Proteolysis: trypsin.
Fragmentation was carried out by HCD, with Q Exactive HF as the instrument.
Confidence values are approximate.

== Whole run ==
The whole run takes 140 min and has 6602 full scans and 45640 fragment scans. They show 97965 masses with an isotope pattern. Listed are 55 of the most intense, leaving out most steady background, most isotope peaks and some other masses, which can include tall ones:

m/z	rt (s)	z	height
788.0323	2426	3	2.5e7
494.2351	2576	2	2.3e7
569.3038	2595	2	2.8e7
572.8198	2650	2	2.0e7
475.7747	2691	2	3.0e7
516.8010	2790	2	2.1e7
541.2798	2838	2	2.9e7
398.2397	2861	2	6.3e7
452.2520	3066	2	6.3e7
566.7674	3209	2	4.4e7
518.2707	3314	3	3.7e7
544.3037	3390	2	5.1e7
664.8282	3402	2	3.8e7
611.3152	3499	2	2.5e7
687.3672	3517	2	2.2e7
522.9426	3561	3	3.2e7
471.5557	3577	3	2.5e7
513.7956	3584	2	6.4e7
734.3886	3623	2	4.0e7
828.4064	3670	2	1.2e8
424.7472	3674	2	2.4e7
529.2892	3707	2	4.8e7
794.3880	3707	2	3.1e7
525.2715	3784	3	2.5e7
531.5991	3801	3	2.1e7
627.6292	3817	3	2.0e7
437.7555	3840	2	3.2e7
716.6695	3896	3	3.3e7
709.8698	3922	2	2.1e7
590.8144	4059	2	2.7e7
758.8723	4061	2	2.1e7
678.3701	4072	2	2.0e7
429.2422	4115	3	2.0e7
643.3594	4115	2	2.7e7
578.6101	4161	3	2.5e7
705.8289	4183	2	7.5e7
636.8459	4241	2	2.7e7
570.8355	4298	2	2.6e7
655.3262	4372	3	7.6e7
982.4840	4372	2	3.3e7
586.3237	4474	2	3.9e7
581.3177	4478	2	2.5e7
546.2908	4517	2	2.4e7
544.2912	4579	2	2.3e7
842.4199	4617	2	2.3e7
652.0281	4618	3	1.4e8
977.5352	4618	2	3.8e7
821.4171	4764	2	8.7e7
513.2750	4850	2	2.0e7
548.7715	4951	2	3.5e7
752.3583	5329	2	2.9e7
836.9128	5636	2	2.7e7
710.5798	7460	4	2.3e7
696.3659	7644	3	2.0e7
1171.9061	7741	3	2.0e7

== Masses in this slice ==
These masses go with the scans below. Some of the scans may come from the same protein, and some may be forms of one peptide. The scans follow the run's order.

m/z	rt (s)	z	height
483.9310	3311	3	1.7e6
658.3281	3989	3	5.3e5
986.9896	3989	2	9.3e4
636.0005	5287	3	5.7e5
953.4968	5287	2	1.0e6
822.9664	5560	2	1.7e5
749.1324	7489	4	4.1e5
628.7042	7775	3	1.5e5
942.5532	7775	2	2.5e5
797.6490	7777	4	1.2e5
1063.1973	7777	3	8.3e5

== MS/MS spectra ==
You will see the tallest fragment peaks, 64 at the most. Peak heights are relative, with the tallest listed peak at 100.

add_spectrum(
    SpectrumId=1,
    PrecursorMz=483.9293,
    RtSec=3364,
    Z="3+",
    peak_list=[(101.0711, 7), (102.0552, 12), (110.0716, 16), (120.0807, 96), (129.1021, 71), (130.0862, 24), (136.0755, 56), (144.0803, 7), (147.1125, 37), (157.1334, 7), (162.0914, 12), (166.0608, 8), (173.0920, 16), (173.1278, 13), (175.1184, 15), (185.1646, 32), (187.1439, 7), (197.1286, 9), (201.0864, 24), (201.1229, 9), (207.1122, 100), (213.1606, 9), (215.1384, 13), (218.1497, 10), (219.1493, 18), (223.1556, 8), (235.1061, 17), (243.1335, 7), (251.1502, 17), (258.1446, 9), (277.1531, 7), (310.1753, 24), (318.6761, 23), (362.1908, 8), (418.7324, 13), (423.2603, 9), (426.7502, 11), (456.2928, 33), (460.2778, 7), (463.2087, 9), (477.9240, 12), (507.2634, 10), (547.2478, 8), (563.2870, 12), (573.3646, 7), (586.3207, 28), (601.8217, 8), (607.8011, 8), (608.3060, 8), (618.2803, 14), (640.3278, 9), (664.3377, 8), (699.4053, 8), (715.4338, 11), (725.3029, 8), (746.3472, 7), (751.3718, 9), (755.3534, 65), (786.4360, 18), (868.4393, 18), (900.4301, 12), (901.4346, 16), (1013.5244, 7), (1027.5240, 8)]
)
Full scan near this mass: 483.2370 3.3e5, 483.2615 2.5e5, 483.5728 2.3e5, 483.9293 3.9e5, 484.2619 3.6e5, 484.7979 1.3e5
Suggested sequence: RKESYSIYIYK
How sure: 99%
Assigned peaks: 102.06 [E immonium] | 129.10 [y1-H2O] | 130.09 [y1-NH3] | 136.08 [Y immonium] | 147.11 [y1] | 310.18 [y2] | 423.26 [y3] | 477.92 [precursor-H2O+++] | 586.32 [y4] | 664.34 [b5] | 699.41 [y5] | 751.37 [b6] | 786.44 [y6] | 1027.52 [b8]

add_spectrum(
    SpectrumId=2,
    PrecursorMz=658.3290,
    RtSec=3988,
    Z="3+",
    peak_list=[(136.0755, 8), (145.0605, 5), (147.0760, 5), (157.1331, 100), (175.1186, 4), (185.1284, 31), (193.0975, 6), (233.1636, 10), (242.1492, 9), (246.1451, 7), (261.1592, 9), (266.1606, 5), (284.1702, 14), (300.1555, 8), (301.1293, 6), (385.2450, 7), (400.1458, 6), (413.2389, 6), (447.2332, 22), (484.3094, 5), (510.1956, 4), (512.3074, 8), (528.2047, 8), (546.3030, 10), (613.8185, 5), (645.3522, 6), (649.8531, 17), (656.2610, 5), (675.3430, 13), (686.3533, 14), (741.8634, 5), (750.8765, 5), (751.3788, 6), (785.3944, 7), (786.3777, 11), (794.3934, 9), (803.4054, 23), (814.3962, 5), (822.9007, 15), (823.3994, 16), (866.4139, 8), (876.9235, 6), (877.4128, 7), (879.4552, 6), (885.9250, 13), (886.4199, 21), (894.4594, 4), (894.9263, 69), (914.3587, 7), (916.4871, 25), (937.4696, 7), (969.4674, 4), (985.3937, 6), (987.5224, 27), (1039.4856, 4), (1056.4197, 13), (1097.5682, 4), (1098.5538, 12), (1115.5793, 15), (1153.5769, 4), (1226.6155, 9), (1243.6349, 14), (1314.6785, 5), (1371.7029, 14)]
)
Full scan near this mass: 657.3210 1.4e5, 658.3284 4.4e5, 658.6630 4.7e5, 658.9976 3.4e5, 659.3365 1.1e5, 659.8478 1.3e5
Suggested sequence: AIGSGSEGAQQALQEVYHK
How sure: 99%
Assigned peaks: 136.08 [Y immonium] | 145.06 [GS internal] | 157.13 [a2] | 185.13 [b2] | 242.15 [b3] | 266.16 [y2-H2O] | 284.17 [y2] | 301.13 [YH internal] | 447.23 [y3] | 546.30 [y4] | 613.82 [y10-NH3++] | 675.34 [y5] | 686.35 [y12++] | 741.86 [y13-H2O++] | 750.88 [y13++] | 751.38 [y13++ iso1] | 785.39 [y6-H2O] | 786.38 [y6-NH3] | 794.39 [y14++] | 803.41 [y6] | 814.40 [y15-NH3++] | 822.90 [y15++] | 823.40 [y15++ iso1] | 866.41 [y16++] | 885.93 [y17-H2O++] | 886.42 [y17-NH3++] | 894.93 [y17++] | 916.49 [y7] | 987.52 [y8] | 1039.49 [b12-H2O] | 1097.57 [y9-H2O] | 1098.55 [y9-NH3] | 1115.58 [y9] | 1226.62 [y10-NH3] | 1243.63 [y10] | 1314.68 [y11] | 1371.70 [y12]

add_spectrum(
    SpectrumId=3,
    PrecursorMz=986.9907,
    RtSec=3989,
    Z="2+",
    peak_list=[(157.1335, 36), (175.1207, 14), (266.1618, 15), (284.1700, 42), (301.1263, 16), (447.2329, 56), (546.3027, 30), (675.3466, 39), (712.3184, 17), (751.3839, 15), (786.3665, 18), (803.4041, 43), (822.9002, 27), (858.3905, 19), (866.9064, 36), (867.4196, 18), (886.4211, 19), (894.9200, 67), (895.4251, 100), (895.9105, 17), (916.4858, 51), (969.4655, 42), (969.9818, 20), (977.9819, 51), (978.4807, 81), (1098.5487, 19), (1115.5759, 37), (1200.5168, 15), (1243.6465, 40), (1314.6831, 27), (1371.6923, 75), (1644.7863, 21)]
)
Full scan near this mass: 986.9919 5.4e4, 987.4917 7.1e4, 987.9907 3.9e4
The same neutral mass as scan 2, in a different charge state and at about the same time. Shared peaks include that scan's y6, y7, y9, y10, y11, y12, y15++ and y17++.
Suggested sequence: AIGSGSEGAQQALQEVYHK
How sure: 99%
Assigned peaks: 157.13 [a2] | 266.16 [y2-H2O] | 284.17 [y2] | 301.13 [YH internal] | 447.23 [y3] | 546.30 [y4] | 675.35 [y5] | 712.32 [b9-H2O] | 786.37 [y6-NH3] | 803.40 [y6] | 822.90 [y15++] | 858.39 [b10] | 886.42 [y17-NH3++] | 894.92 [y17++] | 895.43 [y17++ iso1] | 916.49 [y7] | 977.98 [precursor-H2O++] | 978.48 [precursor-NH3++] | 1098.55 [y9-NH3] | 1115.58 [y9] | 1243.65 [y10] | 1314.68 [y11] | 1371.69 [y12] | 1644.79 [y15]

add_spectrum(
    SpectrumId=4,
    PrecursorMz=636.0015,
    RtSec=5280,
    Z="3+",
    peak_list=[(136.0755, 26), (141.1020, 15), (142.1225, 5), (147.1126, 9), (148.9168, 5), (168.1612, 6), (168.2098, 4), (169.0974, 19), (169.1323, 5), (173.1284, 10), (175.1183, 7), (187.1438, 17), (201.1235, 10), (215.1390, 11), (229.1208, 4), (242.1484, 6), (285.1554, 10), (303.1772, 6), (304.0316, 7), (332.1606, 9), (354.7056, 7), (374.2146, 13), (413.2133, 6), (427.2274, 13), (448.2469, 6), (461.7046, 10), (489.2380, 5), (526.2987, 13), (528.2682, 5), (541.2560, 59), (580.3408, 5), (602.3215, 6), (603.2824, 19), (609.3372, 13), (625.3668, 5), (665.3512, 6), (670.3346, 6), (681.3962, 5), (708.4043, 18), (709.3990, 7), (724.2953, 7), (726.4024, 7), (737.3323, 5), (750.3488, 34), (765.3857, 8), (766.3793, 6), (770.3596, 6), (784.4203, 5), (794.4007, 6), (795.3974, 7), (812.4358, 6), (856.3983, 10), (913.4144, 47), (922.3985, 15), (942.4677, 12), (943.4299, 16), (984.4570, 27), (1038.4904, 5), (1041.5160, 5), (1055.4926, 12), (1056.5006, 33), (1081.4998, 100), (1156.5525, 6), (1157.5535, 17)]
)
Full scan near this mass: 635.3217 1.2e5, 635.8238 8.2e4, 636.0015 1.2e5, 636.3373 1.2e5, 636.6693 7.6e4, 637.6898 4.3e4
Suggested sequence: INNAVITVPAYFNDAQR
How sure: 99%
Assigned peaks: 136.08 [Y immonium] | 141.10 [PA-CO internal] | 169.10 [PA internal] | 173.13 [TV-CO internal] | 175.12 [y1] | 187.14 [IT-CO internal] | 201.12 [TV internal] | 215.14 [IT internal] | 285.16 [NAV internal] | 303.18 [y2] | 332.16 [PAY internal] | 374.21 [y3] | 413.21 [b4] | 489.24 [y4] | 541.26 [y9++] | 603.28 [y5] | 625.37 [b6] | 708.40 [b7-H2O] | 726.40 [b7] | 750.35 [y6] | 913.41 [y7] | 984.46 [y8] | 1081.50 [y9]

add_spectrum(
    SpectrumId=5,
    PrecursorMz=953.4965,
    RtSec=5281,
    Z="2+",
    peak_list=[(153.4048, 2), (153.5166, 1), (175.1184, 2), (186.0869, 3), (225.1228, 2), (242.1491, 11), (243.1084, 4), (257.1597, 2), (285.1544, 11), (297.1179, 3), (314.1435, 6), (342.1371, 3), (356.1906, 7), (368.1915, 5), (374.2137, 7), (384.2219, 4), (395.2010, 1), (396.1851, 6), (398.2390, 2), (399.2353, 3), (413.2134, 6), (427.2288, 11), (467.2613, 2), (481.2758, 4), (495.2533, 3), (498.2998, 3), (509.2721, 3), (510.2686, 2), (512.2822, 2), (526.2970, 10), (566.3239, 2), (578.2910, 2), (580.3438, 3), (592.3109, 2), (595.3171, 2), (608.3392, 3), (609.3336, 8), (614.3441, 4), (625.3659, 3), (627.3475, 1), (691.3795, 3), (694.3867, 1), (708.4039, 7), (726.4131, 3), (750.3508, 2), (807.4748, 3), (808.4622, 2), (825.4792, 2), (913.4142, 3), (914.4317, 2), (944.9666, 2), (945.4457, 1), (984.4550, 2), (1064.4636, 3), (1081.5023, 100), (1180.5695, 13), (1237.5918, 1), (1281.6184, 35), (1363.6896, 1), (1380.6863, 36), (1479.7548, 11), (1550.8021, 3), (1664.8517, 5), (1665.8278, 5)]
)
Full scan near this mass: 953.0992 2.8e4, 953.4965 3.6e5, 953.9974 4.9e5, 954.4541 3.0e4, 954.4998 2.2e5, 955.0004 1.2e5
Same neutral mass as scan 4, at another charge and at about the same time. Shared peaks include scan 4's b6, b7, y1, y3, y6, y7, y8 and y9.
Suggested sequence: INNAVITVPAYFNDAQR
How sure: 99%
Assigned peaks: 175.12 [y1] | 186.09 [NA internal] | 285.15 [NAV internal] | 374.21 [y3] | 395.20 [b4-H2O] | 396.19 [b4-NH3] | 398.24 [NAVI internal] | 413.21 [b4] | 495.25 [b5-NH3] | 512.28 [b5] | 608.34 [b6-NH3] | 625.37 [b6] | 708.40 [b7-H2O] | 726.41 [b7] | 750.35 [y6] | 807.47 [b8-H2O] | 825.48 [b8] | 913.41 [y7] | 984.46 [y8] | 1081.50 [y9] | 1180.57 [y10] | 1281.62 [y11]

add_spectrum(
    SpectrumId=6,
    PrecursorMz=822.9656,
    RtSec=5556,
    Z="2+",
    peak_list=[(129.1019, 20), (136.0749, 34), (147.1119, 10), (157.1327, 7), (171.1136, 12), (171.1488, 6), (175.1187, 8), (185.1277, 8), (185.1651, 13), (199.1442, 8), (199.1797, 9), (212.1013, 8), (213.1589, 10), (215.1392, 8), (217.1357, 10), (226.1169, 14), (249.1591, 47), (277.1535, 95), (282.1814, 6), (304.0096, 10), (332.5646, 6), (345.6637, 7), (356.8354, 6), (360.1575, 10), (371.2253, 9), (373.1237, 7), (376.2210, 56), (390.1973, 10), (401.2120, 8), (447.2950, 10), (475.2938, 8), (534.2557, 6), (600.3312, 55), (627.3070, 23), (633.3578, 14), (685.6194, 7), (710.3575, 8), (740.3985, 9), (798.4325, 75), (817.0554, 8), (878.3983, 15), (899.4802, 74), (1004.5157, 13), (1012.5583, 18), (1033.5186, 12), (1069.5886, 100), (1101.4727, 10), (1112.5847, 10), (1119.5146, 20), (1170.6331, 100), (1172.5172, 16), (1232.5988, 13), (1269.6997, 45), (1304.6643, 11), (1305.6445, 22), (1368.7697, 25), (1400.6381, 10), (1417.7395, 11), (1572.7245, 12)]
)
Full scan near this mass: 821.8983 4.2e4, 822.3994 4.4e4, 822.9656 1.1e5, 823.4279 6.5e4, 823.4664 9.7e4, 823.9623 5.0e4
Suggested sequence: YIVVTGITPTPLGEGK
How sure: 99%
Assigned peaks: 129.10 [y1-H2O] | 136.07 [Y immonium] | 147.11 [y1] | 171.11 [GI internal] | 171.15 [VV-CO internal] | 185.17 [IV-CO internal] | 199.14 [VV internal] | 213.16 [IV internal] | 215.14 [IT internal] | 249.16 [a2] | 277.15 [b2] | 371.23 [VTGI internal] | 376.22 [b3] | 390.20 [y4] | 447.30 [a4] | 475.29 [b4] | 600.33 [y6] | 633.36 [b6] | 798.43 [y8] | 899.48 [y9] | 1012.56 [y10] | 1069.59 [y11] | 1170.63 [y12] | 1269.70 [y13] | 1368.77 [y14]

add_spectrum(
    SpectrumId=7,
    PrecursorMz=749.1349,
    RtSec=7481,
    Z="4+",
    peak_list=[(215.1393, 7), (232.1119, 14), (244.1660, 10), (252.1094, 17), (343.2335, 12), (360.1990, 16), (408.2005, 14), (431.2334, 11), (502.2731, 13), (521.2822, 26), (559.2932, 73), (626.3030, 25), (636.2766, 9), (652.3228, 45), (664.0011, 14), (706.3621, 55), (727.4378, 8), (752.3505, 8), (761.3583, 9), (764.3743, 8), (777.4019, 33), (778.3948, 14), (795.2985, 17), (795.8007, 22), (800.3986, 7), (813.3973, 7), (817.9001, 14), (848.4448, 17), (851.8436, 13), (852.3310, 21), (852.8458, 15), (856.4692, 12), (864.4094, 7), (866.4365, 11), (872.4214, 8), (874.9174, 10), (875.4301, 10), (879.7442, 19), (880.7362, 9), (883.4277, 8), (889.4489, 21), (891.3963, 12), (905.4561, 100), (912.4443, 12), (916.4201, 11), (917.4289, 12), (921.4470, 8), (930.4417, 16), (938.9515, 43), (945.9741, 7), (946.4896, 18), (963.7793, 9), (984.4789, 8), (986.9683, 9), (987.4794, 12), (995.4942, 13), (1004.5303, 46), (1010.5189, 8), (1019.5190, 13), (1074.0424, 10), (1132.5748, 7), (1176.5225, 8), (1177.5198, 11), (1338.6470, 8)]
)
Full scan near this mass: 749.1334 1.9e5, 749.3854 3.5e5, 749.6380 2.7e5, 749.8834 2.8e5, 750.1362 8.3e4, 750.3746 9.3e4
Suggested sequence: not identified

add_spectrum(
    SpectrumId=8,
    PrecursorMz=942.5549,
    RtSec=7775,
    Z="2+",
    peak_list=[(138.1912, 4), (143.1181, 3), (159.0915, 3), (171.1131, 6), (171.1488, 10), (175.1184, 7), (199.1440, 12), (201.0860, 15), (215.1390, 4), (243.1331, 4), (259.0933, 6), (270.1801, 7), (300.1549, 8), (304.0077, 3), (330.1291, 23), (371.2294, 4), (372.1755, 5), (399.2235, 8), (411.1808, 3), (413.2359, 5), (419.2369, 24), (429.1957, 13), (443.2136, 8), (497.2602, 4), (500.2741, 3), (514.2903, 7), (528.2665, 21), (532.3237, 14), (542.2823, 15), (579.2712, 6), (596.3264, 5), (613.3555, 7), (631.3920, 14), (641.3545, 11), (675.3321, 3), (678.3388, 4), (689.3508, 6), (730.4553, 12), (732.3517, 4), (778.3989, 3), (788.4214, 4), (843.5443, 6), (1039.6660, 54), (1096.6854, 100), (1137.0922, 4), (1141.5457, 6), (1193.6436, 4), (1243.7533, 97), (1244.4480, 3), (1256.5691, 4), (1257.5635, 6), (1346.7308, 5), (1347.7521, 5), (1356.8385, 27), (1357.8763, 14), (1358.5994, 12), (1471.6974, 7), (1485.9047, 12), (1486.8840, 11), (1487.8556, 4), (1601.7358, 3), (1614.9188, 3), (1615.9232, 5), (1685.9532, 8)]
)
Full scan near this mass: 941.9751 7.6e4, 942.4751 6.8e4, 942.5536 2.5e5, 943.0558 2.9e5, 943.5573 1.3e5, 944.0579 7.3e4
Suggested sequence: VVAEEIFGPVLVVLPFR
How sure: 99%
Assigned peaks: 143.12 [VA-CO internal] | 171.11 [VA internal] | 171.15 [a2] | 175.12 [y1] | 199.14 [b2] | 201.09 [AE internal] | 215.14 [EI-CO internal] | 243.13 [EI internal] | 259.09 [EE internal] | 270.18 [b3] | 300.15 [VAE internal] | 330.13 [AEE internal] | 371.23 [a4] | 372.18 [EEI internal] | 399.22 [b4] | 419.24 [y3] | 429.20 [VAEE internal] | 443.21 [AEEI internal] | 500.27 [a5] | 528.27 [b5] | 532.32 [y4] | 613.36 [a6] | 631.39 [y5] | 641.35 [b6] | 730.46 [y6] | 788.42 [b7] | 843.54 [y7] | 1039.67 [y9] | 1096.69 [y10] | 1243.75 [y11] | 1356.84 [y12] | 1614.92 [y14] | 1615.92 [y14 iso1] | 1685.95 [y15]

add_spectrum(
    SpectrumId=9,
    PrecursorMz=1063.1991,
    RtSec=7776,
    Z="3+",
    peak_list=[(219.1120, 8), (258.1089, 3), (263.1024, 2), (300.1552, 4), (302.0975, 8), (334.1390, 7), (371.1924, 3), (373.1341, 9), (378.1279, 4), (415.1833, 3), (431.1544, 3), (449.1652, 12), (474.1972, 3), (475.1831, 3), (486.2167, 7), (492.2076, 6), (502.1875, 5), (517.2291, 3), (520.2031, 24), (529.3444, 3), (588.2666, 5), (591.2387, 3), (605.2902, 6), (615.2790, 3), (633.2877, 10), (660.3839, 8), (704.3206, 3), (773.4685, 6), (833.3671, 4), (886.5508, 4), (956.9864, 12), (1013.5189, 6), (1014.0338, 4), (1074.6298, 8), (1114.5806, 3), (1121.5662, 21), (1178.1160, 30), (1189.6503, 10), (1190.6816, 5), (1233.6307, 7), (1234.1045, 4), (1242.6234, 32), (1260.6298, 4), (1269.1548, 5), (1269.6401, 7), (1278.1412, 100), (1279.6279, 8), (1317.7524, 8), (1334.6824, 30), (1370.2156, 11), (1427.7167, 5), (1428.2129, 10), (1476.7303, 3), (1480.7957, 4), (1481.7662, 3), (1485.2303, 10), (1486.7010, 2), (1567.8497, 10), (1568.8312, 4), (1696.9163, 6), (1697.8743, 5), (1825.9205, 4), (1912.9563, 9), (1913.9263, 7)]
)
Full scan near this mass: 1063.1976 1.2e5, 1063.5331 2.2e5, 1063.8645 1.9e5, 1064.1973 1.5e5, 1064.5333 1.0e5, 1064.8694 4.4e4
Suggested sequence: AFDDAIAELDTLSEESYKDSTLIMQLLR
How sure: 99%
Assigned peaks: 219.11 [b2] | 263.10 [FD internal] | 300.16 [DAI internal] | 302.10 [DDA internal] | 334.14 [b3] | 371.19 [DAIA internal] | 378.13 [FDD internal] | 415.18 [DDAI internal] | 431.15 [b4-H2O] | 449.17 [b4] | 492.21 [a5] | 502.19 [b5-H2O] | 520.20 [b5] | 529.34 [y4] | 605.29 [a6] | 615.28 [b6-H2O] | 633.29 [b6] | 660.38 [y5] | 704.32 [b7] | 773.47 [y6] | 833.37 [b8] | 886.55 [y7] | 956.99 [y16++] | 1013.52 [y17++] | 1074.63 [y9] | 1121.57 [y19++] | 1178.12 [y20++] | 1189.65 [y10] | 1233.63 [y21-H2O++] | 1234.10 [y21-NH3++] | 1242.62 [y21++] | 1269.15 [y22-H2O++] | 1269.64 [y22-NH3++] | 1278.14 [y22++] | 1317.75 [y11] | 1334.68 [y23++] | 1370.22 [y24++] | 1427.72 [y25++] | 1428.21 [y25++ iso1] | 1476.73 [y26-NH3++] | 1480.80 [y12] | 1485.23 [y26++] | 1567.85 [y13] | 1825.92 [y15] | 1912.96 [y16]

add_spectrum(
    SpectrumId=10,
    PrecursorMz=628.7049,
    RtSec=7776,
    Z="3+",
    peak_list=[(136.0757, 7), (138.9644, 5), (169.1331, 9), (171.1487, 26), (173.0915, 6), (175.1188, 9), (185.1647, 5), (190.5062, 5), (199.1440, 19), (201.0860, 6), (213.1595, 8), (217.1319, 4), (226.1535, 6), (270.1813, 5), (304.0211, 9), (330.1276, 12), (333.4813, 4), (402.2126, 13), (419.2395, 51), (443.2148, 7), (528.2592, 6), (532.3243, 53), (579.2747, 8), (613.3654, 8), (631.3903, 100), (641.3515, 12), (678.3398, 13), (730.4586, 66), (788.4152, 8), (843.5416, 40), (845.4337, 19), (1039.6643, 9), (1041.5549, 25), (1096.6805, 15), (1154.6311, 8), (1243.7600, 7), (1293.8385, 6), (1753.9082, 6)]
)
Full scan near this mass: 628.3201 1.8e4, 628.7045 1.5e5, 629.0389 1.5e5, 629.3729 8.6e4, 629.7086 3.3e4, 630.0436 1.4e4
Same neutral mass as scan 8, at another charge and at about the same time. The peaks in common include that scan's y3, y4, y5, y6, y7, y9, y10 and y11.
Suggested sequence: VVAEEIFGPVLVVLPFR
How sure: 99%
Assigned peaks: 171.15 [a2] | 173.09 [AE-CO internal] | 175.12 [y1] | 185.16 [VL-CO internal] | 199.14 [b2] | 201.09 [AE internal] | 213.16 [VL internal] | 270.18 [b3] | 330.13 [AEE internal] | 402.21 [y3-NH3] | 419.24 [y3] | 443.21 [AEEI internal] | 528.26 [b5] | 532.32 [y4] | 631.39 [y5] | 641.35 [b6] | 730.46 [y6] | 788.42 [b7] | 843.54 [y7] | 845.43 [b8] | 1039.66 [y9] | 1041.55 [b10] | 1096.68 [y10] | 1154.63 [b11] | 1243.76 [y11]

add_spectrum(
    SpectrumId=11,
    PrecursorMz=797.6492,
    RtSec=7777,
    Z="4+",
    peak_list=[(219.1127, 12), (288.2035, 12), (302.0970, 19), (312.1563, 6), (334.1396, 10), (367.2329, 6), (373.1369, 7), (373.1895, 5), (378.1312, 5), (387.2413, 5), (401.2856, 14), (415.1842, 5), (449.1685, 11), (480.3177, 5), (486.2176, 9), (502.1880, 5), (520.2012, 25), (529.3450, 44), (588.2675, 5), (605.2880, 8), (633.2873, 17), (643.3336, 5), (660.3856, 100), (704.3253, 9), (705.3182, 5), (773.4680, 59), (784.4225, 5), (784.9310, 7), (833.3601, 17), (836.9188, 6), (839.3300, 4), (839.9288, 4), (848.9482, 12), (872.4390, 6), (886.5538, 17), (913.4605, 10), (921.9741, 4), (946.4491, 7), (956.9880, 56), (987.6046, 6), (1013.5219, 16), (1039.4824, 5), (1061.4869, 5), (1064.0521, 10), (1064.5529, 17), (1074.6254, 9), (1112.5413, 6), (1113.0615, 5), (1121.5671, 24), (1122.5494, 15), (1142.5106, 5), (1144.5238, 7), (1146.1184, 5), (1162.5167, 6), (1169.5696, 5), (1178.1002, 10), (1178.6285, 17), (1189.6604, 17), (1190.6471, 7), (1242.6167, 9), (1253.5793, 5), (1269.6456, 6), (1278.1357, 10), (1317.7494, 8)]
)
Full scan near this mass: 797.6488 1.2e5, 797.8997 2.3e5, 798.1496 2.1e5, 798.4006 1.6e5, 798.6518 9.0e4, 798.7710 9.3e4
The same neutral mass as scan 9, at another charge and at about the same time. The peaks in common include scan 9's y10, y11, y16++, y17++, y19++, y20++, y21++ and y22++.
Suggested sequence: AFDDAIAELDTLSEESYKDSTLIMQLLR
How sure: 99%
Assigned peaks: 219.11 [b2] | 288.20 [y2] | 302.10 [DDA internal] | 334.14 [b3] | 373.19 [IMQ internal] | 378.13 [FDD internal] | 387.24 [y6++] | 401.29 [y3] | 415.18 [DDAI internal] | 449.17 [b4] | 502.19 [b5-H2O] | 520.20 [b5] | 529.35 [y4] | 605.29 [a6] | 633.29 [b6] | 660.39 [y5] | 704.33 [b7] | 773.47 [y6] | 784.42 [y13++] | 784.93 [y13++ iso1] | 833.36 [b8] | 839.93 [y14-H2O++] | 848.95 [y14++] | 886.55 [y7] | 913.46 [y15++] | 946.45 [b9] | 956.99 [y16++] | 987.60 [y8] | 1013.52 [y17++] | 1061.49 [b10] | 1064.05 [y18++] | 1064.55 [y18++ iso1] | 1074.63 [y9] | 1112.54 [y19-H2O++] | 1113.06 [y19-NH3++] | 1121.57 [y19++] | 1142.51 [b21-H2O++] | 1144.52 [b11-H2O] | 1162.52 [b11] | 1178.10 [y20++] | 1189.66 [y10] | 1242.62 [y21++] | 1269.65 [y22-NH3++] | 1278.14 [y22++] | 1317.75 [y11]

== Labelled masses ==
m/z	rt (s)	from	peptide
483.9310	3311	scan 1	RKESYSIYIYK
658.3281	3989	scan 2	AIGSGSEGAQQALQEVYHK
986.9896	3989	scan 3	AIGSGSEGAQQALQEVYHK
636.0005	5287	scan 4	INNAVITVPAYFNDAQR
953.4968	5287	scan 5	INNAVITVPAYFNDAQR
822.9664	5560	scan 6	YIVVTGITPTPLGEGK
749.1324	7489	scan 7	unknown
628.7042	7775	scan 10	VVAEEIFGPVLVVLPFR
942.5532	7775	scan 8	VVAEEIFGPVLVVLPFR
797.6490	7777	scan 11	AFDDAIAELDTLSEESYKDSTLIMQLLR
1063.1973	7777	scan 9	AFDDAIAELDTLSEESYKDSTLIMQLLR